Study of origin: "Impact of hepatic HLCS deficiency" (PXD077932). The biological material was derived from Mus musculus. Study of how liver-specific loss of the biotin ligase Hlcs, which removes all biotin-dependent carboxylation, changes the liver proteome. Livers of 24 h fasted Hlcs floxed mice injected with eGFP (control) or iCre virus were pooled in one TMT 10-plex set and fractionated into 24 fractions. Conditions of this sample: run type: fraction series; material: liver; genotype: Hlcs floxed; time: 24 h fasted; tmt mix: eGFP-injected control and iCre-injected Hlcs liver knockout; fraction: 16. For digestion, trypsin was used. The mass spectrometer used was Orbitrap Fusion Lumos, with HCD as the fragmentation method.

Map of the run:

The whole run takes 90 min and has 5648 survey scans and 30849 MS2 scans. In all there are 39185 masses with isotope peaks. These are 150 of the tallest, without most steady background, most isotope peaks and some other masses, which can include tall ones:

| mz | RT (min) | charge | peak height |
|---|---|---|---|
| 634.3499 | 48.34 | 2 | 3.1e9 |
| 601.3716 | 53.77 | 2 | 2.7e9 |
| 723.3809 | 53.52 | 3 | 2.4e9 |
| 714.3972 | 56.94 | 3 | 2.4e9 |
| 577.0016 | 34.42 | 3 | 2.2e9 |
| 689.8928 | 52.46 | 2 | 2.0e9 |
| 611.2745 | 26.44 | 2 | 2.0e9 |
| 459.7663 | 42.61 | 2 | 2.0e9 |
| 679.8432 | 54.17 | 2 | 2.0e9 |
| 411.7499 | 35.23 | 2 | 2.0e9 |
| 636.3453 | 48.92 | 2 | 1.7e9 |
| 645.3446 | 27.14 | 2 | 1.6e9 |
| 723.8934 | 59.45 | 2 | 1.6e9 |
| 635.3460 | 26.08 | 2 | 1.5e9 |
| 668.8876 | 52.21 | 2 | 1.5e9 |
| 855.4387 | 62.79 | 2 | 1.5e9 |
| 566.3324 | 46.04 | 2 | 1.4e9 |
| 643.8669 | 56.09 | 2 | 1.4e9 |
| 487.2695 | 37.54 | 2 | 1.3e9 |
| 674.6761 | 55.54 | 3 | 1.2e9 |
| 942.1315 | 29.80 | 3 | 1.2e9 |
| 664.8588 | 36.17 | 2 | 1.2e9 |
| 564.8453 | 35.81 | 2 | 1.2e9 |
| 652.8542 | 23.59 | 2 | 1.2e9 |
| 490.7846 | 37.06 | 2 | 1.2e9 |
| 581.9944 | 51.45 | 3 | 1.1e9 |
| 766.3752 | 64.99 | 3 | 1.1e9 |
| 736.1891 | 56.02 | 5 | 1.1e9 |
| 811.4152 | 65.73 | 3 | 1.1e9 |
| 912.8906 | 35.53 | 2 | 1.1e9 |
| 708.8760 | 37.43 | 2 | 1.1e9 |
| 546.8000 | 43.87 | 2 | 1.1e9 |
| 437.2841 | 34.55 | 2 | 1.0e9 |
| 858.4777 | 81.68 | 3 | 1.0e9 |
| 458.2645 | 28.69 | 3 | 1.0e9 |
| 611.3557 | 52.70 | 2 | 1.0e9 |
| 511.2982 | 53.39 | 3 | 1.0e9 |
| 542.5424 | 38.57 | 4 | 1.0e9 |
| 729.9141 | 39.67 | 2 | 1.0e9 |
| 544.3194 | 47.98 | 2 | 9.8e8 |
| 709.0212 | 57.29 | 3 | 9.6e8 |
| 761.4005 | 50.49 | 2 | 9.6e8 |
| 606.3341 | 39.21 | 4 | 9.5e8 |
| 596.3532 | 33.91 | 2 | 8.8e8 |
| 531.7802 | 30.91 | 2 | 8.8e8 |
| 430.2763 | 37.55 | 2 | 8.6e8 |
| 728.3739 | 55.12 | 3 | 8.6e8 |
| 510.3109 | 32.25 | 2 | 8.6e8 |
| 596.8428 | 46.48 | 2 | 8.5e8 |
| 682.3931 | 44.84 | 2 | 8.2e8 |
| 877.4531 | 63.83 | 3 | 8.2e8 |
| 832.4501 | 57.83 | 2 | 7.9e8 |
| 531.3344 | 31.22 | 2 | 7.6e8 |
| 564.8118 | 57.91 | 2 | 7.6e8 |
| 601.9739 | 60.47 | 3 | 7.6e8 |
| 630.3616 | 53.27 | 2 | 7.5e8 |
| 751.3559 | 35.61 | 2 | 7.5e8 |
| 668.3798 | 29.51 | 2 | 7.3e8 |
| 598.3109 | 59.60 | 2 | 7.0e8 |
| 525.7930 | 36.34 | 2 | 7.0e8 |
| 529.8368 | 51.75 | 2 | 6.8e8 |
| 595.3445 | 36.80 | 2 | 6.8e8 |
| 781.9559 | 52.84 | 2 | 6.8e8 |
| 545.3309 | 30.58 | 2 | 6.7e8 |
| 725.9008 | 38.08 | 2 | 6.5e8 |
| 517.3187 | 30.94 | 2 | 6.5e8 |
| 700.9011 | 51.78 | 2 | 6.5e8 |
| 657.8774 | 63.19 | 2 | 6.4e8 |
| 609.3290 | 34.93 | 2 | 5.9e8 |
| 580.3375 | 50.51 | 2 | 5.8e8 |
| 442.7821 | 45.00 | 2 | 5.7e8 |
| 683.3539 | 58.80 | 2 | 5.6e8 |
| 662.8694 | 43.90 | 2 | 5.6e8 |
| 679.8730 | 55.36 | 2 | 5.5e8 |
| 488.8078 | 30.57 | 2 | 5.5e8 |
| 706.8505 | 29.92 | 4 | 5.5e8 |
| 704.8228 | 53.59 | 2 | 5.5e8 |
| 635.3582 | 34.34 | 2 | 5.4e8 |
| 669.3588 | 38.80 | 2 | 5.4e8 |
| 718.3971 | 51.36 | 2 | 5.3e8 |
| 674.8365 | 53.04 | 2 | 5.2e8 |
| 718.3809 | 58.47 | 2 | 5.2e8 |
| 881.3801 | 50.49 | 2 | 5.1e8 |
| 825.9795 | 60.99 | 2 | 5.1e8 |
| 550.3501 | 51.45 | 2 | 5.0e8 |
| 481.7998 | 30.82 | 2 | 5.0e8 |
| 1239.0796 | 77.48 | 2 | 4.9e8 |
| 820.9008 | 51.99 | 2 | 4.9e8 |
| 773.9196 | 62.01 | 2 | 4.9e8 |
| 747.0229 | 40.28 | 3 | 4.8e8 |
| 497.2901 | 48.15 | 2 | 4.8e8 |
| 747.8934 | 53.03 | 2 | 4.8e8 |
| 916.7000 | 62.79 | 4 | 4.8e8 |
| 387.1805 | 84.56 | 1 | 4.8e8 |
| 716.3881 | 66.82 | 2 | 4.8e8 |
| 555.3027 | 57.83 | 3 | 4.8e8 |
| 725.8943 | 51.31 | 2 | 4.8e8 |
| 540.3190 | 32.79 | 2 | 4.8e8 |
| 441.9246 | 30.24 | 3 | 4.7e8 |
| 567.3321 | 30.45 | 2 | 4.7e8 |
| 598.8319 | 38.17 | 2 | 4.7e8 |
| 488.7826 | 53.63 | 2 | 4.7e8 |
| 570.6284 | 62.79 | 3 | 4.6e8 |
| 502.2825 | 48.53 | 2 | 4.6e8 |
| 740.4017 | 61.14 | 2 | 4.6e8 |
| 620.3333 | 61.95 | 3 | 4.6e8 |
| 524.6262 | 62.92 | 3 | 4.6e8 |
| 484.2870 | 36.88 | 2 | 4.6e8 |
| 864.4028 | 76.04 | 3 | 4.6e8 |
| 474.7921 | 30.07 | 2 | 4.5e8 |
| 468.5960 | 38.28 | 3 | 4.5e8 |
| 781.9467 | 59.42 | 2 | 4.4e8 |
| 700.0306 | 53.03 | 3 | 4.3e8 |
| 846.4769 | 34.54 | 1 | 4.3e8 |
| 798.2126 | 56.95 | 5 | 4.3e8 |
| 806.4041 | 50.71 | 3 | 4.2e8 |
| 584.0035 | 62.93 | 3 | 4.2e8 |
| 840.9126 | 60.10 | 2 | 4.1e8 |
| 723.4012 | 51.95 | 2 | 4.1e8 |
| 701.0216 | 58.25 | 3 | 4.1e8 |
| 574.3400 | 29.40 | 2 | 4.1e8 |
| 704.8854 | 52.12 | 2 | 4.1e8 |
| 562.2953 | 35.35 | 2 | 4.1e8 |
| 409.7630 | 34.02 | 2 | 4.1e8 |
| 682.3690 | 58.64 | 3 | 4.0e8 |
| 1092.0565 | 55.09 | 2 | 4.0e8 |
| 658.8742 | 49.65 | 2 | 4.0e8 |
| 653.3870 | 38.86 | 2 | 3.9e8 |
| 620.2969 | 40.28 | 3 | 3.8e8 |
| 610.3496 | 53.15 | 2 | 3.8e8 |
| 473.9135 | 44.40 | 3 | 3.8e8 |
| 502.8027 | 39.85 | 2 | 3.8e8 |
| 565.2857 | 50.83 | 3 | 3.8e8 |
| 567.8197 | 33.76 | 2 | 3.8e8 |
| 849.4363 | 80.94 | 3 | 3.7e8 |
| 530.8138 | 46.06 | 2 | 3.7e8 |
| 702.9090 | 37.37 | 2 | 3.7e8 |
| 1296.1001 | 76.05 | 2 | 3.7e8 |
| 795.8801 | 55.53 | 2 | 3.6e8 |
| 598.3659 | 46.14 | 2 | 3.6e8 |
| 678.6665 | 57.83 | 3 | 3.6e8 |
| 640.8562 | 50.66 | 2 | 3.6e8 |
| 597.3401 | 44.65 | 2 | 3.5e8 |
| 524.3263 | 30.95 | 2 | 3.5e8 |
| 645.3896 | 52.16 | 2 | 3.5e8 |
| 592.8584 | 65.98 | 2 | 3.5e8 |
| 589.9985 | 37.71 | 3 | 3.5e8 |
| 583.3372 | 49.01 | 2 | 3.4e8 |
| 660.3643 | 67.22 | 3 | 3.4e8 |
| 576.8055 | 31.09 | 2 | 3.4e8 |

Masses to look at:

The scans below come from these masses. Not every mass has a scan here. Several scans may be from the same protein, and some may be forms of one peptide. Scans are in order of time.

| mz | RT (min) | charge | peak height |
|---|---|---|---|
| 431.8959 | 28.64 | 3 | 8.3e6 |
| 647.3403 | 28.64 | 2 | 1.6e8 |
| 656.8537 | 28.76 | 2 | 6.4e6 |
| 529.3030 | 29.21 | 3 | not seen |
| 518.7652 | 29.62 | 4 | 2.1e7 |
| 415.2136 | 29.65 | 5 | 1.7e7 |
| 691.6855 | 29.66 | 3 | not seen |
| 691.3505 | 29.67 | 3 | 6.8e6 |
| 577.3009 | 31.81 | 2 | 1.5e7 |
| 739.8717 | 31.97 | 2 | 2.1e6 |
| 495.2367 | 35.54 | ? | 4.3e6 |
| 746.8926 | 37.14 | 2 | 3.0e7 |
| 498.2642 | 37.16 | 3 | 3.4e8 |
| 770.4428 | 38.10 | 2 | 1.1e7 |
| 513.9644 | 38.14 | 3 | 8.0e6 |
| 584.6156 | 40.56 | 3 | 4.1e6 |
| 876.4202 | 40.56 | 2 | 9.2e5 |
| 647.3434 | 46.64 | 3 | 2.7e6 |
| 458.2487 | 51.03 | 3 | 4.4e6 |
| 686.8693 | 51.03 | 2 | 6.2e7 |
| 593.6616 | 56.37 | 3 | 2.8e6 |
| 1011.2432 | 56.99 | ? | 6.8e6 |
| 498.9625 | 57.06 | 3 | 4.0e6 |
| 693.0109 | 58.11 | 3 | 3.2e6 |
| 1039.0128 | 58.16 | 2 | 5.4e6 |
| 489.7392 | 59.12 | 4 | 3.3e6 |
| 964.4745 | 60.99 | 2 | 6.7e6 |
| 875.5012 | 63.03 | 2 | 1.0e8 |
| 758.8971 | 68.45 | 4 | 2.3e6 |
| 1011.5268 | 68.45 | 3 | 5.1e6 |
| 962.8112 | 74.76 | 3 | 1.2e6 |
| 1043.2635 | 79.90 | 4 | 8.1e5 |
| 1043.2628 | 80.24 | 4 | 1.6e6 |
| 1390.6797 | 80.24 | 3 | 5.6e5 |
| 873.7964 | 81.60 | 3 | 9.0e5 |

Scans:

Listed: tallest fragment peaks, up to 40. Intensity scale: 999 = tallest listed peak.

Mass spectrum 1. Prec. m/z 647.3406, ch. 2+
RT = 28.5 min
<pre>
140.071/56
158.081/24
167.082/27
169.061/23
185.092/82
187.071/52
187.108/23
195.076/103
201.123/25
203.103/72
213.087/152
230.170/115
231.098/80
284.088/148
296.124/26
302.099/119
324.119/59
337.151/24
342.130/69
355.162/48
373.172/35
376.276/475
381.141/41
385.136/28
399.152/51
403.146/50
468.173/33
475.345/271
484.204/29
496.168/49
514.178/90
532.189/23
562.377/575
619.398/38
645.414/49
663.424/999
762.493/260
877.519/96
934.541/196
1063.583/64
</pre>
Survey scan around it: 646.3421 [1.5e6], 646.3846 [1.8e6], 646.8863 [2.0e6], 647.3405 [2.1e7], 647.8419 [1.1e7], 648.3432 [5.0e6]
Peptide call: ETEGDVTSVK[+229.1629], probability 99%
From: T-complex protein 1 subunit theta (Cct8, P42932)
Annotated peaks: 376.276 = y1, 475.345 = y2, 562.377 = y3, 663.424 = y4, 762.493 = y5, 877.519 = y6, 934.541 = y7, 1063.583 = y8, 231.098 = b2, 532.189 = b5, 645.414 = y4-H2O, 213.087 = b2-H2O, 342.130 = b3-H2O, 399.152 = b4-H2O, 514.178 = b5-H2O, 203.103 = a2, 169.061 = int. EG-H2O, 187.071 = int. EG, 187.108 = int. SV, 201.123 = int. VT, 284.088 = int. EGD-H2O, 302.099 = int. EGD, 373.172 = int. GDVT, 403.146 = int. TEGD, 230.170 = cleaved tag

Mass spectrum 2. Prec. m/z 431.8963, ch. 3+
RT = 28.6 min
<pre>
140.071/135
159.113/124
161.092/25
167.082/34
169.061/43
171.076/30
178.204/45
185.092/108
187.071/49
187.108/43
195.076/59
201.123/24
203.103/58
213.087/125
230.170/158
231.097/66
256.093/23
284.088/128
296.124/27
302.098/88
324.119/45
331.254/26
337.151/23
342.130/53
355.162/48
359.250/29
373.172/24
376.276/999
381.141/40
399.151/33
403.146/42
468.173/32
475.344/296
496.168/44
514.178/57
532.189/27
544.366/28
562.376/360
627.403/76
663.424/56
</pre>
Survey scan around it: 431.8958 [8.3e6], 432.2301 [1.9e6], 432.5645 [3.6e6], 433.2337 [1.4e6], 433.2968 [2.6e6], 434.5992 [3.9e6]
Same neutral mass as scan 1, at another charge and at about the same time. Shared peaks include scan 1's b2, b5, y1, y2, y3 and y4.
Peptide call: ETEGDVTSVK[+229.1629], probability 99%
From: T-complex protein 1 subunit theta (Cct8, P42932)
Annotated peaks: 376.276 = y1, 475.344 = y2, 562.376 = y3, 663.424 = y4, 231.097 = b2, 532.189 = b5, 359.250 = y1-NH3, 544.366 = y3-H2O, 213.087 = b2-H2O, 342.130 = b3-H2O, 399.151 = b4-H2O, 514.178 = b5-H2O, 203.103 = a2, 159.113 = int. SV-CO, 169.061 = int. EG-H2O, 187.071 = int. EG, 187.108 = int. SV, 201.123 = int. VT, 284.088 = int. EGD-H2O, 302.098 = int. EGD, 373.172 = int. GDVT, 403.146 = int. TEGD, 230.170 = cleaved tag

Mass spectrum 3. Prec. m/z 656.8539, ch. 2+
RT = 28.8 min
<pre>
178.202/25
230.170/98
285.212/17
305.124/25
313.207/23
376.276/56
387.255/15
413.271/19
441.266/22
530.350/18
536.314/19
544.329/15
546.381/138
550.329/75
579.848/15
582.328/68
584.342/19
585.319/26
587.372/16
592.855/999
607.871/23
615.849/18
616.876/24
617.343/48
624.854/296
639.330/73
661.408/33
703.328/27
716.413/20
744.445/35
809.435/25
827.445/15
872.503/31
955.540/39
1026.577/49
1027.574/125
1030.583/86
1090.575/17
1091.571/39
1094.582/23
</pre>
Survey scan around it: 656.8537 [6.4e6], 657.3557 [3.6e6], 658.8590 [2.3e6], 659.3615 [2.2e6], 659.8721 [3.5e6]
Peptide call: [+229.1629]-M[+15.9949]QM[+15.9949]DGLK[+229.1629], probability 90%
From: Solute carrier family 25 member 45 (Slc25a45, Q8CFJ7)
Annotated peaks: 376.276 = y1, 546.381 = y3, 661.408 = y4, 744.445 = y5-CH4SO, 872.503 = y6-CH4SO, 441.266 = b2-CH4SO, 703.328 = b4-CH4SO, 624.854 = p-CH4SO 2+, 230.170 = cleaved tag

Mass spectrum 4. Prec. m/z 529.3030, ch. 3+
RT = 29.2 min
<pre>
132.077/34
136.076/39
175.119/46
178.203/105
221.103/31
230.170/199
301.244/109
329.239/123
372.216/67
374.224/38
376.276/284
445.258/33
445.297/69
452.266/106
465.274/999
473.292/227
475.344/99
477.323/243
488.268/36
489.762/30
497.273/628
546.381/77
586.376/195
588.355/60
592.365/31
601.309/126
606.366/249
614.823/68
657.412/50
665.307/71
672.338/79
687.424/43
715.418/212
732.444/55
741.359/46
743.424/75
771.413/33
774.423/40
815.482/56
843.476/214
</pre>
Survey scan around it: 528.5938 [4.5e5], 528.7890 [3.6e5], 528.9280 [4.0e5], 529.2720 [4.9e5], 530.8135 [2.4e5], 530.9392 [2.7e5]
Peptide call: [+229.1629]-SGVIEQHETK[+229.1629], probability 99%
From: Succinyl-CoA:glutarate CoA-transferase (Sugct, Q7TNE1)
Annotated peaks: 376.276 = y1, 477.323 = y2, 606.366 = y3, 743.424 = y4, 372.216 = y4 2+, 374.224 = b2, 473.292 = b3, 586.376 = b4, 715.418 = b5, 843.476 = b6, 588.355 = y3-H2O, 445.297 = a3, 687.424 = a5, 815.482 = a6, 230.170 = cleaved tag

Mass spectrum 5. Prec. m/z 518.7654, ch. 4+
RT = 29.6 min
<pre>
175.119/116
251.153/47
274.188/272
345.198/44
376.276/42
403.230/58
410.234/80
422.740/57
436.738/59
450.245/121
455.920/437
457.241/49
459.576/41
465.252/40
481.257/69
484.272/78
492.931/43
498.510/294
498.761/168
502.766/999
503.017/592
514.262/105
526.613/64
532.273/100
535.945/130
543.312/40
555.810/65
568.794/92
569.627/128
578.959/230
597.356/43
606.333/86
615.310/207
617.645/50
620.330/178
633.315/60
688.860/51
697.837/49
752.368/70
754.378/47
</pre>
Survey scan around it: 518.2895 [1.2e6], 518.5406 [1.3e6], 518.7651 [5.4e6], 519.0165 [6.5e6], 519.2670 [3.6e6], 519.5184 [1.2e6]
Peptide call: [+229.1629]-DRLEEVREHM[+15.9949]EEVR, probability 99%
From: Apolipoprotein E (Apoe, P08226)
Annotated peaks: 175.119 = y1, 274.188 = y2, 403.230 = y3, 532.273 = y4, 345.198 = b1, 251.153 = b2 2+, 436.738 = b5 2+, 465.252 = b9 3+, 514.262 = b10 3+, 633.315 = b13 3+, 615.310 = y5-CH4SO, 752.368 = y6-CH4SO, 484.272 = b2-NH3, 597.356 = b3-NH3, 555.810 = b7-NH3 2+, 620.330 = b8-NH3 2+, 688.860 = b9-NH3 2+, 502.766 = p-CH4SO 4+, 503.017 = p-CH4SO 4+ isotope

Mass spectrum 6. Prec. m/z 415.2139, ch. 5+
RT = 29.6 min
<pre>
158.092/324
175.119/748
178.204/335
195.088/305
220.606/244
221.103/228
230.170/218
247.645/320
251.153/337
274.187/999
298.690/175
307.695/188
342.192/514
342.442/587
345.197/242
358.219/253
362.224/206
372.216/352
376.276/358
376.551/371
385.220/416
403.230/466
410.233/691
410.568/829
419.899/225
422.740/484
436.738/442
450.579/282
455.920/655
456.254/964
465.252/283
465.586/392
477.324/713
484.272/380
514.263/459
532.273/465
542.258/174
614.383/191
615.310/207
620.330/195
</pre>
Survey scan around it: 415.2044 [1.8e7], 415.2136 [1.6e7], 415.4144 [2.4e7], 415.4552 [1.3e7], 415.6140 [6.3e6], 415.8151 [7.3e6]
The same neutral mass as scan 5, at another charge and at about the same time. Shared peaks include scan 5's b2 2+, b5 2+, b9 3+, b10 3+, y1, y2, y3 and y4.
Peptide call: [+229.1629]-DRLEEVREHM[+15.9949]EEVR, probability 99%
From: Apolipoprotein E (Apoe, P08226)
Annotated peaks: 175.119 = y1, 274.187 = y2, 403.230 = y3, 532.273 = y4, 345.197 = b1, 251.153 = b2 2+, 614.383 = b3, 307.695 = b3 2+, 372.216 = b4 2+, 436.738 = b5 2+, 376.551 = b7 3+, 465.252 = b9 3+, 514.263 = b10 3+, 158.092 = y1-NH3, 385.220 = y3-H2O, 615.310 = y5-CH4SO, 542.258 = y8-H2O 2+, 484.272 = b2-NH3, 298.690 = b3-H2O 2+, 620.330 = b8-NH3 2+, 230.170 = cleaved tag, 465.586 = b9 3+ isotope

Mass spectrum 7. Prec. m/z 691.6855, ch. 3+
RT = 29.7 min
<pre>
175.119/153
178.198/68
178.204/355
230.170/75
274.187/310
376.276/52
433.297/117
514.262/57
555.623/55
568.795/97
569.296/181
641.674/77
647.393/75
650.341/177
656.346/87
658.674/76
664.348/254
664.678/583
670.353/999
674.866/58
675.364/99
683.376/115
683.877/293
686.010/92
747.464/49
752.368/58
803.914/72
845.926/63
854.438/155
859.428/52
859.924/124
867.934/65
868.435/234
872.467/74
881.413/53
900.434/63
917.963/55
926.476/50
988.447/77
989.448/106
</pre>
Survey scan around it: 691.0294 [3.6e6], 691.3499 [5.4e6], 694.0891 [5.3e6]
Peptide call: [+229.1629]-DRLEEVREHM[+15.9949]EEVR at M+1, probability 60%
From: Apolipoprotein E (Apoe, P08226), if the peptide is right
Annotated peaks: 175.119 = y1, 274.187 = y2, 872.467 = b5, 514.262 = y4-H2O, 752.368 = y6-CH4SO, 881.413 = y7-CH4SO, 230.170 = cleaved tag

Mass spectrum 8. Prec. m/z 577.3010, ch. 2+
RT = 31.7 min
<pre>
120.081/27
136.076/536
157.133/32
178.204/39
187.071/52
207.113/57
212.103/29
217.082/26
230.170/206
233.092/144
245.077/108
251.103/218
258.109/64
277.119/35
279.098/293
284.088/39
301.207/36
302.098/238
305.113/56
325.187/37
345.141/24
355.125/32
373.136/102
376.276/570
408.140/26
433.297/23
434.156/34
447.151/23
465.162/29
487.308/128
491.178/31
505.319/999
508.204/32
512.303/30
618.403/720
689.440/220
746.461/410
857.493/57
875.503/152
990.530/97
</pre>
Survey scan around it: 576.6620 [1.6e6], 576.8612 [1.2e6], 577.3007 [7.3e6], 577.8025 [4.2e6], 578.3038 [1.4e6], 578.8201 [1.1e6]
Peptide call: YDEGAIEK[+229.1629], probability 99%
From: Succinyl-CoA:glutarate CoA-transferase (Sugct, Q7TNE1)
Annotated peaks: 376.276 = y1, 505.319 = y2, 618.403 = y3, 689.440 = y4, 746.461 = y5, 875.503 = y6, 990.530 = y7, 279.098 = b2, 408.140 = b3, 465.162 = b4, 487.308 = y2-H2O, 857.493 = y6-H2O, 447.151 = b4-H2O, 251.103 = a2, 187.071 = int. EG, 217.082 = int. DE-CO, 245.077 = int. DE, 258.109 = int. EGA, 284.088 = int. DEG-H2O, 302.098 = int. DEG, 373.136 = int. DEGA, 136.076 = Y immonium, 230.170 = cleaved tag

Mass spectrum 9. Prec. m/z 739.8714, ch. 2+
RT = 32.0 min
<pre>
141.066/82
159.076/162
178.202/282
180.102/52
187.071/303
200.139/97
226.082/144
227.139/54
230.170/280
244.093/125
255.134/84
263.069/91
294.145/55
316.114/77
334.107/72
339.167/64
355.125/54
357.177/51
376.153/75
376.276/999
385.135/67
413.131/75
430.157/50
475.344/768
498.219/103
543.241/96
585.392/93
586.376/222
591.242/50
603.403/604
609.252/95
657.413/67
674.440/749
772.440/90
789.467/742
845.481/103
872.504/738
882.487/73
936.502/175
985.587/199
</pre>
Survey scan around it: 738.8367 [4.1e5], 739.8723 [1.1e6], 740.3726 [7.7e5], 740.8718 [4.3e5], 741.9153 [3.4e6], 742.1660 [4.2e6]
Peptide call: GEENLM[+15.9949]DAQVK[+229.1629], probability 99%
From: T-complex protein 1 subunit theta (Cct8, P42932)
Annotated peaks: 376.276 = y1, 475.344 = y2, 603.403 = y3, 674.440 = y4, 789.467 = y5, 936.502 = y6, 187.071 = b2, 316.114 = b3, 430.157 = b4, 543.241 = b5, 585.392 = y3-H2O, 586.376 = y3-NH3, 657.413 = y4-NH3, 772.440 = y5-NH3, 872.504 = y6-CH4SO, 985.587 = y7-CH4SO, 413.131 = b4-NH3, 159.076 = a2, 226.082 = int. EN-H2O, 244.093 = int. EN, 263.069 = int. M[+15.9949]D, 334.107 = int. M[+15.9949]DA, 339.167 = int. ENL-H2O, 357.177 = int. ENL, 376.153 = int. LM[+15.9949]D, 230.170 = cleaved tag

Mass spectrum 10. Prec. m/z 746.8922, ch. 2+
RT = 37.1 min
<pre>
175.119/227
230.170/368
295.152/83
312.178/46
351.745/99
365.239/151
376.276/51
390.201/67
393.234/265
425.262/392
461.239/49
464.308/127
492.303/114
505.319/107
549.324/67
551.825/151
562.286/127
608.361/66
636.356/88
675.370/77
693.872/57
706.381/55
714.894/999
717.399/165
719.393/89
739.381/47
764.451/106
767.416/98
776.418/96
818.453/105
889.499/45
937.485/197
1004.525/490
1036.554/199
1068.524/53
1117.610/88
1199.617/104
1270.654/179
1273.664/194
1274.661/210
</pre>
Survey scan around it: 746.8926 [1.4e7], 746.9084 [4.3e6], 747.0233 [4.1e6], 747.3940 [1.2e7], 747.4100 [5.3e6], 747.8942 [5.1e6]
Peptide call: [+229.1629]-YVGSM[+15.9949]VADIHR, probability 99%
From: Fructose-1,6-bisphosphatase 1 (Fbp1, Q9QXD6)
Annotated peaks: 175.119 = y1, 312.178 = y2, 425.262 = y3, 393.234 = b1, 492.303 = b2, 549.324 = b3, 636.356 = b4, 1068.524 = b8, 295.152 = y2-NH3, 937.485 = y9-CH4SO, 1036.554 = y10-CH4SO, 719.393 = b5-CH4SO, 889.499 = b7-CH4SO, 1004.525 = b8-CH4SO, 1117.610 = b9-CH4SO, 365.239 = a1, 464.308 = a2, 608.361 = a4, 714.894 = p-CH4SO 2+, 230.170 = cleaved tag
Probably mixed in: [+229.1629]-C[+57.0215]ATITPDEK[+229.1629]/2 at m/z 746.91, with 376.276 = y1, 461.239 = b2, 505.319 = y2, 562.286 = b3, 675.370 = b4, 717.399 = y4, 776.418 = b5

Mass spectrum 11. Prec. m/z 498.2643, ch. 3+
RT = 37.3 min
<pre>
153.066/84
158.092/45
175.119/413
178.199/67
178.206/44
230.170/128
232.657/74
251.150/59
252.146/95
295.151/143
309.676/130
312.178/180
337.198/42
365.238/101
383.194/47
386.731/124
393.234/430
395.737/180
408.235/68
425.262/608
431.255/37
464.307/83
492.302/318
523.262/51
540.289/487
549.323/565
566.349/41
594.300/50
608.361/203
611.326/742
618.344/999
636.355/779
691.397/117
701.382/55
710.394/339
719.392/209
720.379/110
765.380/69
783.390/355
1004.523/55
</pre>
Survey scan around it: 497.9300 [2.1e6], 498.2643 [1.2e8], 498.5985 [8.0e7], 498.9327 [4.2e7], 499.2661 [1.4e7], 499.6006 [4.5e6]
The same neutral mass as scan 10, at another charge and at about the same time. The peaks in common include that scan's b1, b2, b3, b4, y1, y2 and y3.
Peptide call: [+229.1629]-YVGSM[+15.9949]VADIHR, probability 99%
From: Fructose-1,6-bisphosphatase 1 (Fbp1, Q9QXD6)
Annotated peaks: 175.119 = y1, 312.178 = y2, 425.262 = y3, 540.289 = y4, 611.326 = y5, 710.394 = y6, 393.234 = b1, 492.302 = b2, 549.323 = b3, 636.355 = b4, 783.390 = b5, 158.092 = y1-NH3, 295.151 = y2-NH3, 408.235 = y3-NH3, 523.262 = y4-NH3, 594.300 = y5-NH3, 618.344 = b4-H2O, 719.392 = b5-CH4SO, 765.380 = b5-H2O, 1004.523 = b8-CH4SO, 365.238 = a1, 464.307 = a2, 608.361 = a4, 251.150 = int. IH, 230.170 = cleaved tag

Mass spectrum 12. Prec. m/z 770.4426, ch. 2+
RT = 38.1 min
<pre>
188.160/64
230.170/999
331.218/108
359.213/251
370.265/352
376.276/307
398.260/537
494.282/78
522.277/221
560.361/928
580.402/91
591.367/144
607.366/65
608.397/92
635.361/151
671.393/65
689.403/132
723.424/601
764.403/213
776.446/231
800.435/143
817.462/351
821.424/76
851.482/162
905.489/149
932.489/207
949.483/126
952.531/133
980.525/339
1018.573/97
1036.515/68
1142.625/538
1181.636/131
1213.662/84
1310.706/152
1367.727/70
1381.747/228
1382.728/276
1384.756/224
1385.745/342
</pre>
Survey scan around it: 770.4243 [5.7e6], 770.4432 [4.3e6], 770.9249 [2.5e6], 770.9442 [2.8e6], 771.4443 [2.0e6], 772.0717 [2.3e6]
Peptide call: [+229.1629]-PAPIDQEPSK[+229.1629], probability 99%
From: Serine--tRNA ligase, cytoplasmic (Sars1, P26638)
Annotated peaks: 376.276 = y1, 560.361 = y3, 689.403 = y4, 817.462 = y5, 932.489 = y6, 1142.625 = y8, 1213.662 = y9, 398.260 = b2, 608.397 = b4, 723.424 = b5, 851.482 = b6, 980.525 = b7, 671.393 = y4-H2O, 800.435 = y5-NH3, 370.265 = a2, 580.402 = a4, 952.531 = a7, 230.170 = cleaved tag

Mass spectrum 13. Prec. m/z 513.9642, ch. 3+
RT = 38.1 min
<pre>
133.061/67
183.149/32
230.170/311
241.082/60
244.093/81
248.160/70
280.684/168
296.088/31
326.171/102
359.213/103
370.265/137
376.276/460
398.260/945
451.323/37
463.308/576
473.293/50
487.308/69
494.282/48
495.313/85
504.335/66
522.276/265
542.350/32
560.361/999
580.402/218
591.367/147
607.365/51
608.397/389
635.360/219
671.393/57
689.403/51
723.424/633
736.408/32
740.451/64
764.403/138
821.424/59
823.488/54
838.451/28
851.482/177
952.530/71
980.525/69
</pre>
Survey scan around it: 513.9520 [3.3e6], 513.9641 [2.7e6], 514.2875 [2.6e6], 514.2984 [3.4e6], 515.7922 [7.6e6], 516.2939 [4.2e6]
The same neutral mass as scan 12, in a different charge state and at about the same time. The peaks in common include that scan's b2, b4, b5, b6, b7, y1, y3 and y4.
Peptide call: [+229.1629]-PAPIDQEPSK[+229.1629], probability 99%
From: Serine--tRNA ligase, cytoplasmic (Sars1, P26638)
Annotated peaks: 376.276 = y1, 463.308 = y2, 560.361 = y3, 280.684 = y3 2+, 689.403 = y4, 398.260 = b2, 495.313 = b3, 608.397 = b4, 723.424 = b5, 851.482 = b6, 980.525 = b7, 542.350 = y3-H2O, 671.393 = y4-H2O, 370.265 = a2, 580.402 = a4, 823.488 = a6, 952.530 = a7, 244.093 = int. DQ, 326.171 = int. PID, 230.170 = cleaved tag

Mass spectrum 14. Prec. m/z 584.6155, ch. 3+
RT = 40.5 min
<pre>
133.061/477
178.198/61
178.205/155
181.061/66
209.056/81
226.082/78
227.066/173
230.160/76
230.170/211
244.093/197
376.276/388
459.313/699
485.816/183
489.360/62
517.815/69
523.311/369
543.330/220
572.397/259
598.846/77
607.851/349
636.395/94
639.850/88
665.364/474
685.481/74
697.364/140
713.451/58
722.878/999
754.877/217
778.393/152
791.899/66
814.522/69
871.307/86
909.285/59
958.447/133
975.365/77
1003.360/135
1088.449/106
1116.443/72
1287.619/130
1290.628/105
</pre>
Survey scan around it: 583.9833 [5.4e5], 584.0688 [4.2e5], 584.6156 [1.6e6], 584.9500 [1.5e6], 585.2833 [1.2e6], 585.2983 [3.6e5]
Peptide call: DQDDEDRELIM[+15.9949]K[+229.1629], probability 99%
From: Ribosome quality control complex subunit NEMF (Nemf, Q8CCP0)
Annotated peaks: 376.276 = y1, 523.311 = y2, 636.395 = y3, 517.815 = y6 2+, 639.850 = y8 2+, 697.364 = y9 2+, 754.877 = y10 2+, 244.093 = b2, 1003.360 = b8, 1116.443 = b9, 459.313 = y2-CH4SO, 572.397 = y3-CH4SO, 685.481 = y4-CH4SO, 814.522 = y5-CH4SO, 485.816 = y6-CH4SO 2+, 607.851 = y8-CH4SO 2+, 665.364 = y9-CH4SO 2+, 722.878 = y10-CH4SO 2+, 226.082 = b2-H2O, 227.066 = b2-NH3, 975.365 = a8, 1088.449 = a9, 230.170 = cleaved tag

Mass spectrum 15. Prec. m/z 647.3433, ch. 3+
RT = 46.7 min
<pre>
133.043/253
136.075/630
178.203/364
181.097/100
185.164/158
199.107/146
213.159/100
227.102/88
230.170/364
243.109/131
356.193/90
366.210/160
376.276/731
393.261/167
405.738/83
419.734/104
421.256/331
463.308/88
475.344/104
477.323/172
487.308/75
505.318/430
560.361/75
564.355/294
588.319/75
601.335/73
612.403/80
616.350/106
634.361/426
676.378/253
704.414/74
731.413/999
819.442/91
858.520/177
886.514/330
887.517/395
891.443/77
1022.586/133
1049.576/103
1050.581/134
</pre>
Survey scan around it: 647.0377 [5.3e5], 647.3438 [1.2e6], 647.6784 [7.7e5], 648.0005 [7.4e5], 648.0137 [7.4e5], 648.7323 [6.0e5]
Peptide call: AVLHPTGPLYC[+57.0215]PEEK[+229.1629], probability 99%
From: Mitochondrial Rho GTPase 1 (Rhot1, Q8BG51)
Annotated peaks: 376.276 = y1, 505.318 = y2, 634.361 = y3, 731.413 = y4, 366.210 = y4 2+, 891.443 = y5, 421.256 = b4, 676.378 = b7, 886.514 = b9, 1049.576 = b10, 487.308 = y2-H2O, 616.350 = y3-H2O, 393.261 = a4, 858.520 = a9, 181.097 = int. PT-H2O, 185.164 = int. VL-CO, 199.107 = int. PT, 213.159 = int. VL, 227.102 = int. PE, 133.043 = C(cam) immonium, 136.075 = Y immonium, 230.170 = cleaved tag, 1050.581 = b10 isotope

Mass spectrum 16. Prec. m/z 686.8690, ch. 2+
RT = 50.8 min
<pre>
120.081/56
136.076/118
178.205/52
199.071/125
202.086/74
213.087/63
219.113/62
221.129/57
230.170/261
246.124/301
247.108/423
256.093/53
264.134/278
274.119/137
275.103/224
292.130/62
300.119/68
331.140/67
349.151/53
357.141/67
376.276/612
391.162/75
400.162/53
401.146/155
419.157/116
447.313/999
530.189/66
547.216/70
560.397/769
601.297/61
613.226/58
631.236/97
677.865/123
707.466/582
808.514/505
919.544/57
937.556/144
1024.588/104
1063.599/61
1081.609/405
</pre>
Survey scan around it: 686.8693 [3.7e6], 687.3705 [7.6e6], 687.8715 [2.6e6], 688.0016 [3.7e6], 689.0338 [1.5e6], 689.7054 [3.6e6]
Peptide call: QYGSETFLAK[+229.1629], probability 99%
From: T-complex protein 1 subunit theta (Cct8, P42932)
Annotated peaks: 376.276 = y1, 447.313 = y2, 560.397 = y3, 707.466 = y4, 808.514 = y5, 937.556 = y6, 1024.588 = y7, 1081.609 = y8, 292.130 = b2, 349.151 = b3, 919.544 = y6-H2O, 1063.599 = y8-H2O, 274.119 = b2-H2O, 275.103 = b2-NH3, 331.140 = b3-H2O, 419.157 = b4-NH3, 547.216 = b5-H2O, 264.134 = a2, 677.865 = p-H2O 2+, 120.081 = F immonium, 136.076 = Y immonium, 230.170 = cleaved tag

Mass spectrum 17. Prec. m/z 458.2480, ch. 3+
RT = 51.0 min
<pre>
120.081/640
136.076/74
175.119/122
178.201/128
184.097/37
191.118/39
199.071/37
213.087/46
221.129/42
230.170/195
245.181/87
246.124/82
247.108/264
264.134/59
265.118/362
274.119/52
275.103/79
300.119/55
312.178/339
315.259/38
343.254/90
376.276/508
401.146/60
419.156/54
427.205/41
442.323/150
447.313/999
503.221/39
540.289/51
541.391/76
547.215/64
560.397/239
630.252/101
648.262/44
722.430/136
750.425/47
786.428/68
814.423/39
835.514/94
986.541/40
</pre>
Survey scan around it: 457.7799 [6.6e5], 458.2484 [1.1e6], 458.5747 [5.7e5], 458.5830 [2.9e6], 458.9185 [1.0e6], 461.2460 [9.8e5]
The same neutral mass as scan 16, at another charge and at about the same time. The peaks in common include scan 16's y1, y2 and y3.
Peptide call: QYGSETFLAK[+229.1629], probability 80%
From: T-complex protein 1 subunit theta (Cct8, P42932), if the peptide is right
Annotated peaks: 376.276 = y1, 447.313 = y2, 560.397 = y3, 274.119 = b2-H2O, 275.103 = b2-NH3, 419.156 = b4-NH3, 547.215 = b5-H2O, 648.262 = b6-H2O, 264.134 = a2, 120.081 = F immonium, 136.076 = Y immonium, 230.170 = cleaved tag

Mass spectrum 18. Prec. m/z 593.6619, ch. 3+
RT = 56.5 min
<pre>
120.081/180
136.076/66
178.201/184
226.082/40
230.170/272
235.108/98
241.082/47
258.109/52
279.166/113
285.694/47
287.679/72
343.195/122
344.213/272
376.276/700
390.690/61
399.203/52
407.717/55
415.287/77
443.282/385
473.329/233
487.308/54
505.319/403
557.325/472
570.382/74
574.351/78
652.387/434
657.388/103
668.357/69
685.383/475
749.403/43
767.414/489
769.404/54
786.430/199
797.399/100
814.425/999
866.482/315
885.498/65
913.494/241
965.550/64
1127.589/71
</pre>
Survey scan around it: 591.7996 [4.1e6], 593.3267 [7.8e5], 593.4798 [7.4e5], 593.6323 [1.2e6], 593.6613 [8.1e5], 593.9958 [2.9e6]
Peptide call: [+229.1629]-NVNQEVVDFEK[+229.1629], probability 99%
From: Protein HTATIP2 (Htatip2, Q9Z2G9)
Annotated peaks: 376.276 = y1, 505.319 = y2, 652.387 = y3, 767.414 = y4, 866.482 = y5, 965.550 = y6, 344.213 = b1, 443.282 = b2, 557.325 = b3, 685.383 = b4, 814.425 = b5, 913.494 = b6, 1127.589 = b8, 487.308 = y2-H2O, 749.403 = y4-H2O, 668.357 = b4-NH3, 797.399 = b5-NH3, 415.287 = a2, 657.388 = a4, 786.430 = a5, 885.498 = a6, 258.109 = int. QE, 120.081 = F immonium, 230.170 = cleaved tag

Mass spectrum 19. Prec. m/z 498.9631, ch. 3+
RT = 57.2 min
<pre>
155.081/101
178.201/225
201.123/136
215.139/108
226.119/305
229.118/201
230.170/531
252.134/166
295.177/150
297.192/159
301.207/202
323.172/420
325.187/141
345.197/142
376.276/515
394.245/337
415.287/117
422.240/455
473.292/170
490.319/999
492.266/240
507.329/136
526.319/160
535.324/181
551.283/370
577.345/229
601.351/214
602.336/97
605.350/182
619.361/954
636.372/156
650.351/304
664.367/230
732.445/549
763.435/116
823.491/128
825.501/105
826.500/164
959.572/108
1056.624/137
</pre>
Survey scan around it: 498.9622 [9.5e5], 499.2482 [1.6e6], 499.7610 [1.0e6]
Peptide call: IDIPPGAVLENK[+229.1629], probability 99%
From: UTP--glucose-1-phosphate uridylyltransferase (Ugp2, Q91ZJ5)
Annotated peaks: 376.276 = y1, 490.319 = y2, 619.361 = y3, 732.445 = y4, 959.572 = y7, 1056.624 = y8, 577.345 = y9 2+, 229.118 = b2, 664.367 = b7, 763.435 = b8, 473.292 = y2-NH3, 601.351 = y3-H2O, 602.336 = y3-NH3, 201.123 = a2, 636.372 = a7, 155.081 = int. PG, 226.119 = int. PGA, 252.134 = int. PPG, 323.172 = int. PPGA, 325.187 = int. PGAV, 422.240 = int. PPGAV, 535.324 = int. PPGAVL, 230.170 = cleaved tag

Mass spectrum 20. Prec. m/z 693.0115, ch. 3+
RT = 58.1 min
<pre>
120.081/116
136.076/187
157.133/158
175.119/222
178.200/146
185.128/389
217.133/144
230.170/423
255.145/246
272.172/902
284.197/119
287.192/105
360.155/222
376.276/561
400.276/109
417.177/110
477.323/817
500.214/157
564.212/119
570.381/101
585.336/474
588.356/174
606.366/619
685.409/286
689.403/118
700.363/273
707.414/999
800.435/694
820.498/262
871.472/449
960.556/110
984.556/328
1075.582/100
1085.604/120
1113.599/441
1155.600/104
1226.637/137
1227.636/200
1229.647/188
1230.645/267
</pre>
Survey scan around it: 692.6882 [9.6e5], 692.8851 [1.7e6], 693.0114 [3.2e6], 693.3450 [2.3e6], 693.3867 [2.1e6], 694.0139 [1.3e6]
Peptide call: IAVYSC[+57.0215]PFDGM[+15.9949]ITETK[+229.1629], probability 85%
From: T-complex protein 1 subunit theta (Cct8, P42932)
Annotated peaks: 376.276 = y1, 477.323 = y2, 606.366 = y3, 707.414 = y4, 820.498 = y5, 185.128 = b2, 284.197 = b3, 588.356 = y3-H2O, 689.403 = y4-H2O, 960.556 = y7-CH4SO, 1075.582 = y8-CH4SO, 157.133 = a2, 360.155 = int. PFD, 417.177 = int. PFDG, 564.212 = int. PFDGM[+15.9949], 120.081 = F immonium, 136.076 = Y immonium, 230.170 = cleaved tag

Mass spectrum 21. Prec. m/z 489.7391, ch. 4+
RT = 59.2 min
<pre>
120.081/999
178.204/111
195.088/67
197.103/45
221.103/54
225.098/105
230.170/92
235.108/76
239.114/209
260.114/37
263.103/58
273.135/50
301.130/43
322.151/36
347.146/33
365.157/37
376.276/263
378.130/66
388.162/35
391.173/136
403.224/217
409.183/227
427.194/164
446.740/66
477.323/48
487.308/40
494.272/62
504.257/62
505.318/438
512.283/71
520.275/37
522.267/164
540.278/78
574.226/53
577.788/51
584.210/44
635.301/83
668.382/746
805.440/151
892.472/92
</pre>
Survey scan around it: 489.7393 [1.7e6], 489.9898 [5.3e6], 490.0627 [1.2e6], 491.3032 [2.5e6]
Peptide call: HTTSIFDDFSHYEK[+229.1629], probability 99%
From: YTH domain-containing family protein 1 (Ythdf1, P59326) (or a close relative)
Annotated peaks: 376.276 = y1, 505.318 = y2, 668.382 = y3, 805.440 = y4, 403.224 = y4 2+, 892.472 = y5, 446.740 = y5 2+, 520.275 = y6 2+, 577.788 = y7 2+, 635.301 = y8 2+, 239.114 = b2, 427.194 = b4, 540.278 = b5, 487.308 = y2-H2O, 221.103 = b2-H2O, 322.151 = b3-H2O, 409.183 = b4-H2O, 522.267 = b5-H2O, 512.283 = a5, 197.103 = int. SH-CO, 225.098 = int. SH, 235.108 = int. FS, 263.103 = int. FD, 273.135 = int. HY-CO, 301.130 = int. HY, 378.130 = int. FDD, 388.162 = int. SHY, 120.081 = F immonium, 230.170 = cleaved tag

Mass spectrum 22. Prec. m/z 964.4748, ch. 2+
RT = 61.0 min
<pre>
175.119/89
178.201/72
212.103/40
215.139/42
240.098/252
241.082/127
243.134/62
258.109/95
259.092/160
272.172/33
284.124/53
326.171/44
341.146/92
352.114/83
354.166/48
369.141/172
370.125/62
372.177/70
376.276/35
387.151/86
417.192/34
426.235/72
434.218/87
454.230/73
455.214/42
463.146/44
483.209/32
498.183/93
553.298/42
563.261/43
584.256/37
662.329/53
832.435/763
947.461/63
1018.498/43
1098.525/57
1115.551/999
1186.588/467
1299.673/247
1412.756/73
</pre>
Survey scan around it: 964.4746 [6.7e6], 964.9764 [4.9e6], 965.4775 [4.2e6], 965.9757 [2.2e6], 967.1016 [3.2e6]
Peptide call: EQEELLAPADGIVEC[+57.0215]VR, probability 99%
From: Thymidine phosphorylase (Tymp, Q99N42)
Annotated peaks: 175.119 = y1, 434.218 = y3, 563.261 = y4, 662.329 = y5, 832.435 = y7, 947.461 = y8, 1018.498 = y9, 1115.551 = y10, 1186.588 = y11, 1299.673 = y12, 1412.756 = y13, 258.109 = b2, 387.151 = b3, 417.192 = y3-NH3, 1098.525 = y10-NH3, 240.098 = b2-H2O, 241.082 = b2-NH3, 369.141 = b3-H2O, 370.125 = b3-NH3, 498.183 = b4-H2O, 215.139 = int. EL-CO, 243.134 = int. EL, 259.092 = int. EE, 284.124 = int. PAD, 341.146 = int. PADG, 354.166 = int. EEL-H2O, 372.177 = int. EEL, 454.230 = int. PADGI, 553.298 = int. PADGIV

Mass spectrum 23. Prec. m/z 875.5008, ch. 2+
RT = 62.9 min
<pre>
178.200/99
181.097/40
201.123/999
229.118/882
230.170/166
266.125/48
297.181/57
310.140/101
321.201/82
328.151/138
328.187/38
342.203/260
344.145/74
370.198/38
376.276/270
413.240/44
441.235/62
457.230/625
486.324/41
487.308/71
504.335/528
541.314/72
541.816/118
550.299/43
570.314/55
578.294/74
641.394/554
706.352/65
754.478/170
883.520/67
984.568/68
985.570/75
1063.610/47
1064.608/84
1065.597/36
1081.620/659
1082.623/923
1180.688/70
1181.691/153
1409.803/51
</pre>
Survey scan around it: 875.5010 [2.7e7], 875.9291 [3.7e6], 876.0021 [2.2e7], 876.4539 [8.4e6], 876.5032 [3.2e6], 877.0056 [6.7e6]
Peptide call: DILDIVPTEIHQK[+229.1629], probability 99%
From: Fructose-1,6-bisphosphatase 1 (Fbp1, Q9QXD6)
Annotated peaks: 376.276 = y1, 504.335 = y2, 641.394 = y3, 754.478 = y4, 883.520 = y5, 984.568 = y6, 1081.620 = y7, 541.314 = y7 2+, 1180.688 = y8, 229.118 = b2, 342.203 = b3, 457.230 = b4, 570.314 = b5, 486.324 = y2-H2O, 487.308 = y2-NH3, 1063.610 = y7-H2O, 201.123 = a2, 266.125 = int. HQ, 310.140 = int. PTE-H2O, 328.151 = int. PTE, 328.187 = int. DIV, 441.235 = int. PTEI, 578.294 = int. PTEIH, 706.352 = int. PTEIHQ, 230.170 = cleaved tag, 985.570 = y6 isotope

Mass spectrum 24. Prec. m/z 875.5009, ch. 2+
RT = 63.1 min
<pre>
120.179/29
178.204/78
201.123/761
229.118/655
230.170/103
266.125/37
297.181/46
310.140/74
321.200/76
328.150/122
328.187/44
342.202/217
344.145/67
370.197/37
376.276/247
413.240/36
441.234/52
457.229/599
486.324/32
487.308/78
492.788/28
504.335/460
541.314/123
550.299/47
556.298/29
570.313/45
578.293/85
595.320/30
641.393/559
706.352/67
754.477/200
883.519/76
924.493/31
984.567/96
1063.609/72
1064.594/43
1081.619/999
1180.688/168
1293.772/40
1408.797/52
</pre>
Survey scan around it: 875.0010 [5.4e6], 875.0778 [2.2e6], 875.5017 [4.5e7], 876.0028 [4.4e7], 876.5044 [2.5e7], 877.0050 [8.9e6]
Same precursor as scan 23 and at about the same time. Shared peaks include scan 23's y2, y3, y4, y5, y6, y7, y7 2+ and y8.
Peptide call: DILDIVPTEIHQK[+229.1629], probability 99%
From: Fructose-1,6-bisphosphatase 1 (Fbp1, Q9QXD6)
Annotated peaks: 376.276 = y1, 504.335 = y2, 641.393 = y3, 754.477 = y4, 883.519 = y5, 984.567 = y6, 492.788 = y6 2+, 1081.619 = y7, 541.314 = y7 2+, 1180.688 = y8, 1293.772 = y9, 1408.797 = y10, 229.118 = b2, 342.202 = b3, 457.229 = b4, 570.313 = b5, 486.324 = y2-H2O, 487.308 = y2-NH3, 1063.609 = y7-H2O, 1064.594 = y7-NH3, 201.123 = a2, 266.125 = int. HQ, 310.140 = int. PTE-H2O, 328.150 = int. PTE, 328.187 = int. DIV, 441.234 = int. PTEI, 578.293 = int. PTEIH, 706.352 = int. PTEIHQ, 230.170 = cleaved tag

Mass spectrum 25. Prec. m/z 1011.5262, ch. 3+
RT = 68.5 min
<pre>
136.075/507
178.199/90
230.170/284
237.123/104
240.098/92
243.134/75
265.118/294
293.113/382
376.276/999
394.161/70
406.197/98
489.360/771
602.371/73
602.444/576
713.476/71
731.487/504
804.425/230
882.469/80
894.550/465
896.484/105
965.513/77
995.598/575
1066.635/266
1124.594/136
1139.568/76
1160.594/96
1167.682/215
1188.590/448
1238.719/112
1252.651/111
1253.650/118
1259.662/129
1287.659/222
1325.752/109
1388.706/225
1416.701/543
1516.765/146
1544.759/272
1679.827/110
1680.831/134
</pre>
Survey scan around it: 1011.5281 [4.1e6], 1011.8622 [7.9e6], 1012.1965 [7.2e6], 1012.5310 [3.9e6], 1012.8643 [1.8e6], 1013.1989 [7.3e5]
Peptide call: [+229.1629]-GTYLEATWEEQLLEQQEHLEK[+229.1629], probability 55%
From: Dixin (Dixdc1, Q80Y83), if the peptide is right
Annotated peaks: 376.276 = y1, 965.513 = b7, 1252.651 = y8-NH3, 136.075 = Y immonium, 230.170 = cleaved tag, 1253.650 = y8-NH3 isotope

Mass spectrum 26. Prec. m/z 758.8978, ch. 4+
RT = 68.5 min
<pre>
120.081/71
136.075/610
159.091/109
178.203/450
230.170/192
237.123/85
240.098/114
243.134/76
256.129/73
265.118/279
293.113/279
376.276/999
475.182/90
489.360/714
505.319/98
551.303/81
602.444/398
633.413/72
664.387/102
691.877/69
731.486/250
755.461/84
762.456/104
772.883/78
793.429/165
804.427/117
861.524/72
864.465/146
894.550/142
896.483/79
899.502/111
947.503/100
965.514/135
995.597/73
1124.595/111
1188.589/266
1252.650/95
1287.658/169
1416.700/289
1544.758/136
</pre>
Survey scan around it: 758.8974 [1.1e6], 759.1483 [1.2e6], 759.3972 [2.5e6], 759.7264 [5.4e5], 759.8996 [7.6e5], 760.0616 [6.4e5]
Peptide call: [+229.1629]-GTYLEATWEEQLLEQQEHLEK[+229.1629], probability 90%
From: Dixin (Dixdc1, Q80Y83)
Annotated peaks: 376.276 = y1, 505.319 = y2, 755.461 = y4, 691.877 = y9 2+, 551.303 = b3, 664.387 = b4, 793.429 = b5, 864.465 = b6, 965.514 = b7, 947.503 = b7-H2O, 136.075 = Y immonium, 159.091 = W immonium, 230.170 = cleaved tag

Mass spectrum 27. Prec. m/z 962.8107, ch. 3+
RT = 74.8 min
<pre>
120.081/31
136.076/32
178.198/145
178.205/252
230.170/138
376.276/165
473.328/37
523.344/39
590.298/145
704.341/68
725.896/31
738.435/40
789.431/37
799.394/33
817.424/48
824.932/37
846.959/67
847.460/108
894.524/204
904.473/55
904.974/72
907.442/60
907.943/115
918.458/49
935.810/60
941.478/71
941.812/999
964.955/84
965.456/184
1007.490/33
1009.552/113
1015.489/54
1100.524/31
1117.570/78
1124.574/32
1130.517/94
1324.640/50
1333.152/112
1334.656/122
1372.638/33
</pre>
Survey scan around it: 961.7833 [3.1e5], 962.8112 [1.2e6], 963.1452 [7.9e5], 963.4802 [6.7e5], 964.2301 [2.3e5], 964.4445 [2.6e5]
Peptide call: [+229.1629]-GSTDNLM[+15.9949]DDIERAVDDGVNTFK[+229.1629], probability 99%
From: T-complex protein 1 subunit theta (Cct8, P42932)
Annotated peaks: 376.276 = y1, 523.344 = y2, 738.435 = y4, 894.524 = y6, 1009.552 = y7, 1124.574 = y8, 725.896 = y11 2+, 846.959 = y13 2+, 904.473 = y14 2+, 590.298 = b4, 704.341 = b5, 817.424 = b6, 1015.489 = b8-CH4SO, 1130.517 = b9-CH4SO, 1372.638 = b11-CH4SO, 789.431 = a6, 941.478 = p-CH4SO 3+, 120.081 = F immonium, 230.170 = cleaved tag, 847.460 = y13 2+ isotope, 904.974 = y14 2+ isotope

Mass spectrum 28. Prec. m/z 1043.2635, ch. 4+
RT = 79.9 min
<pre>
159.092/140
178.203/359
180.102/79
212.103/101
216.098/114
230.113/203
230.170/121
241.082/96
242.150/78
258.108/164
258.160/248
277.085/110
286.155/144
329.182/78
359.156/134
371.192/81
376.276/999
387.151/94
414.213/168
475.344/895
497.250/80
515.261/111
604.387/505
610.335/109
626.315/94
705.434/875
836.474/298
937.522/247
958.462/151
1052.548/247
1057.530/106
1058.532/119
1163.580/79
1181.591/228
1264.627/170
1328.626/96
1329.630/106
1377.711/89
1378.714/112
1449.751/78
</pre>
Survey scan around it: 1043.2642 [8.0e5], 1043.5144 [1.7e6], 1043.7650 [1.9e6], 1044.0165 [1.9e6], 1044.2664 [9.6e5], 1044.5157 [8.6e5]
Peptide call: WVQTLSDQVQEELQSSQVTQELTALM[+15.9949]EDTMTEVK[+229.1629], probability 90%
From: Apolipoprotein E (Apoe, P08226)
Annotated peaks: 376.276 = y1, 475.344 = y2, 604.387 = y3, 705.434 = y4, 836.474 = y5, 937.522 = y6, 1052.548 = y7, 1181.591 = y8, 1328.626 = y9, 286.155 = b2, 414.213 = b3, 515.261 = b4, 958.462 = b8, 1057.530 = b9, 1163.580 = y8-H2O, 1264.627 = y9-CH4SO, 1377.711 = y10-CH4SO, 497.250 = b4-H2O, 610.335 = b5-H2O, 258.160 = a2, 212.103 = int. QT-H2O, 216.098 = int. QS, 230.113 = int. QT, 242.150 = int. LQ, 258.108 = int. QE, 277.085 = int. M[+15.9949]E, 329.182 = int. VQT, 359.156 = int. TQE, 371.192 = int. ELQ, 387.151 = int. QEE, 159.092 = W immonium, 230.170 = cleaved tag, 1058.532 = b9 isotope, 1329.630 = y9 isotope, 1378.714 = y10-CH4SO isotope

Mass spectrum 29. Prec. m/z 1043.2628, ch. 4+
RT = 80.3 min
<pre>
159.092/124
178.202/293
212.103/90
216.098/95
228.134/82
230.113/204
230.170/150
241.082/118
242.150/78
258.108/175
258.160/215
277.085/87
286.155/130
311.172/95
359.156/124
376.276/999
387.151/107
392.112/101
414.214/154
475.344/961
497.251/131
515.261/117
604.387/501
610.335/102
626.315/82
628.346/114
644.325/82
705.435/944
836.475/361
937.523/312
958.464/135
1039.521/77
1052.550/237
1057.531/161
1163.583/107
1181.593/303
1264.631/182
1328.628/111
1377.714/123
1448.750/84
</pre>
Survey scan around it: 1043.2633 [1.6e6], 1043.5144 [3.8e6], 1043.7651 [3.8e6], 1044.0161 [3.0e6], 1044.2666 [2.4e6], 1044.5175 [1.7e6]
Same precursor as scan 28 and at about the same time. The peaks in common include that scan's y2, y3, y4, y5, y6, y7, y8 and y9.
Peptide call: WVQTLSDQVQEELQSSQVTQELTALM[+15.9949]EDTMTEVK[+229.1629], probability 90%
From: Apolipoprotein E (Apoe, P08226)
Annotated peaks: 376.276 = y1, 475.344 = y2, 604.387 = y3, 705.435 = y4, 836.475 = y5, 937.523 = y6, 1052.550 = y7, 1181.593 = y8, 1328.628 = y9, 286.155 = b2, 414.214 = b3, 515.261 = b4, 628.346 = b5, 958.464 = b8, 1057.531 = b9, 1163.583 = y8-H2O, 1264.631 = y9-CH4SO, 1377.714 = y10-CH4SO, 1448.750 = y11-CH4SO, 497.251 = b4-H2O, 610.335 = b5-H2O, 1039.521 = b9-H2O, 258.160 = a2, 212.103 = int. QT-H2O, 216.098 = int. QS, 228.134 = int. VQ, 230.113 = int. QT, 242.150 = int. LQ, 258.108 = int. QE, 277.085 = int. M[+15.9949]E, 359.156 = int. TQE, 387.151 = int. QEE, 392.112 = int. M[+15.9949]ED, 159.092 = W immonium, 230.170 = cleaved tag

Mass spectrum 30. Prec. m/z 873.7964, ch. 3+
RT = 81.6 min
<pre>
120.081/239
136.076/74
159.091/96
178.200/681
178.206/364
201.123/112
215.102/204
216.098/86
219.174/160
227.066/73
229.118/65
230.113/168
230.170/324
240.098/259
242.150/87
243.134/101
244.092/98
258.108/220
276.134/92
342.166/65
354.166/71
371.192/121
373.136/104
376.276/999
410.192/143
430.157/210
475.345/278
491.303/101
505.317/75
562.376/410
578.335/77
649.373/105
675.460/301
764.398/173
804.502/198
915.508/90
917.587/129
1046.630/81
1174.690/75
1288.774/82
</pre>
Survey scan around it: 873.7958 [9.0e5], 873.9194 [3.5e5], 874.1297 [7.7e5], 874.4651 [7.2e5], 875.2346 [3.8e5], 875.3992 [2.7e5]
Peptide call: [+42.0106]-SQDGASQFQEVILQELELSVK[+229.1629], probability 99%
From: UTP--glucose-1-phosphate uridylyltransferase (Ugp2, Q91ZJ5)
Annotated peaks: 376.276 = y1, 475.345 = y2, 562.376 = y3, 675.460 = y4, 804.502 = y5, 917.587 = y6, 1046.630 = y7, 1174.690 = y8, 258.108 = b2, 373.136 = b3, 430.157 = b4, 240.098 = b2-H2O, 230.113 = a2, 201.123 = int. LS, 216.098 = int. SQ, 229.118 = int. EV, 242.150 = int. LQ, 243.134 = int. EL, 244.092 = int. QD, 276.134 = int. QF, 371.192 = int. LQE, 120.081 = F immonium, 230.170 = cleaved tag

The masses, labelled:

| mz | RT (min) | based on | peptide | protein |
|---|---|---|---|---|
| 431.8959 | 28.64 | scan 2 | ETEGDVTSVK[+229.1629] | Cct8 |
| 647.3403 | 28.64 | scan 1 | ETEGDVTSVK[+229.1629] | Cct8 |
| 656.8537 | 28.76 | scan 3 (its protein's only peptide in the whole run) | [+229.1629]-M[+15.9949]QM[+15.9949]DGLK[+229.1629] | Slc25a45 (rests on one peptide) |
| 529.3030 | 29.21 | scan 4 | [+229.1629]-SGVIEQHETK[+229.1629] | Sugct |
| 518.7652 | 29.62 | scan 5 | [+229.1629]-DRLEEVREHM[+15.9949]EEVR | Apoe |
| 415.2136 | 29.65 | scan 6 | [+229.1629]-DRLEEVREHM[+15.9949]EEVR | Apoe |
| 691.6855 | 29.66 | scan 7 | [+229.1629]-DRLEEVREHM[+15.9949]EEVR at M+1 (uncertain) | Apoe, if the peptide is right |
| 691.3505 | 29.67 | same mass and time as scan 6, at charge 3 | [+229.1629]-DRLEEVREHM[+15.9949]EEVR | Apoe |
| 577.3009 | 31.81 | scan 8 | YDEGAIEK[+229.1629] | Sugct |
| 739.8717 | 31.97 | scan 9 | GEENLM[+15.9949]DAQVK[+229.1629] | Cct8 |
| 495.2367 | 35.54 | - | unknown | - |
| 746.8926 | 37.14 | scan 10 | [+229.1629]-YVGSM[+15.9949]VADIHR | Fbp1 |
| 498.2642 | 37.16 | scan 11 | [+229.1629]-YVGSM[+15.9949]VADIHR | Fbp1 |
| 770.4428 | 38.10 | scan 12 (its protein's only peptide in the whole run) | [+229.1629]-PAPIDQEPSK[+229.1629] | Sars1 (rests on one peptide) |
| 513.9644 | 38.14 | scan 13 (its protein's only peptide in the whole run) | [+229.1629]-PAPIDQEPSK[+229.1629] | Sars1 (rests on one peptide) |
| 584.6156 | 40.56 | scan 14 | DQDDEDRELIM[+15.9949]K[+229.1629] | Nemf |
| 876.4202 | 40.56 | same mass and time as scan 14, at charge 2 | DQDDEDRELIM[+15.9949]K[+229.1629] | Nemf |
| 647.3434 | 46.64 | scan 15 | AVLHPTGPLYC[+57.0215]PEEK[+229.1629] | Rhot1 |
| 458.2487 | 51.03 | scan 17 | QYGSETFLAK[+229.1629] (uncertain) | Cct8, if the peptide is right |
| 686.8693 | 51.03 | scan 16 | QYGSETFLAK[+229.1629] | Cct8 |
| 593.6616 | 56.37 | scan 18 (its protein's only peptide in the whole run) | [+229.1629]-NVNQEVVDFEK[+229.1629] | Htatip2 (rests on one peptide) |
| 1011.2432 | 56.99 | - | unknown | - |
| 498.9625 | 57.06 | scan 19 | IDIPPGAVLENK[+229.1629] | Ugp2 |
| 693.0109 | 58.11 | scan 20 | IAVYSC[+57.0215]PFDGM[+15.9949]ITETK[+229.1629] | Cct8 |
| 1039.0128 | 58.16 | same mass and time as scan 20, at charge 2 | IAVYSC[+57.0215]PFDGM[+15.9949]ITETK[+229.1629] | Cct8 |
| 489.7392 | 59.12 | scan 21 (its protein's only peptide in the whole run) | HTTSIFDDFSHYEK[+229.1629] | Ythdf1 (or a close relative) (rests on one peptide) |
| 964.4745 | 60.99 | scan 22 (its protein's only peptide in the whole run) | EQEELLAPADGIVEC[+57.0215]VR | Tymp (rests on one peptide) |
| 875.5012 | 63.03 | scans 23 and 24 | DILDIVPTEIHQK[+229.1629] | Fbp1 |
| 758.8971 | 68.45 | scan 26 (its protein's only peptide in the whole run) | [+229.1629]-GTYLEATWEEQLLEQQEHLEK[+229.1629] | Dixdc1 (rests on one peptide) |
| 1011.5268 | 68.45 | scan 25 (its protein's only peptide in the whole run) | [+229.1629]-GTYLEATWEEQLLEQQEHLEK[+229.1629] (uncertain) | Dixdc1, if the peptide is right (rests on one peptide) |
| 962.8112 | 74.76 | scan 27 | [+229.1629]-GSTDNLM[+15.9949]DDIERAVDDGVNTFK[+229.1629] | Cct8 |
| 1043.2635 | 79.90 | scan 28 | WVQTLSDQVQEELQSSQVTQELTALM[+15.9949]EDTMTEVK[+229.1629] | Apoe |
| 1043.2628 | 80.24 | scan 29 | WVQTLSDQVQEELQSSQVTQELTALM[+15.9949]EDTMTEVK[+229.1629] | Apoe |
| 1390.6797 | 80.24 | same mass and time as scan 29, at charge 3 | WVQTLSDQVQEELQSSQVTQELTALM[+15.9949]EDTMTEVK[+229.1629] | Apoe |
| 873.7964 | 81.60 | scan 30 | [+42.0106]-SQDGASQFQEVILQELELSVK[+229.1629] | Ugp2 |

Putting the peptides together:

- Scans 1, 2, 9, 16, 20 and 27: 5 peptides of T-complex protein 1 subunit theta (Cct8, P42932). These scans cover residues 172-181, 226-235, 239-254, 271-281 and 379-400 of its 548 residues. Scan 17 may belong here too.
- Scans 4 and 8: 2 peptides of Succinyl-CoA:glutarate CoA-transferase (Sugct, Q7TNE1). These scans cover residues 416-423 and 427-436 of its 436 residues.
- Scans 5, 6, 28 and 29: 2 peptides of Apolipoprotein E (Apoe, P08226). These scans cover residues 49-82 and 237-250 of its 311 residues. Scan 7 may belong here too.
- Scans 10, 11, 23 and 24: 2 peptides of Fructose-1,6-bisphosphatase 1 (Fbp1, Q9QXD6). These scans cover residues 245-255 and 302-314 of its 338 residues.
- Scans 19 and 30: 2 peptides of UTP--glucose-1-phosphate uridylyltransferase (Ugp2, Q91ZJ5). These scans cover residues 13-33 and 486-497 of its 508 residues.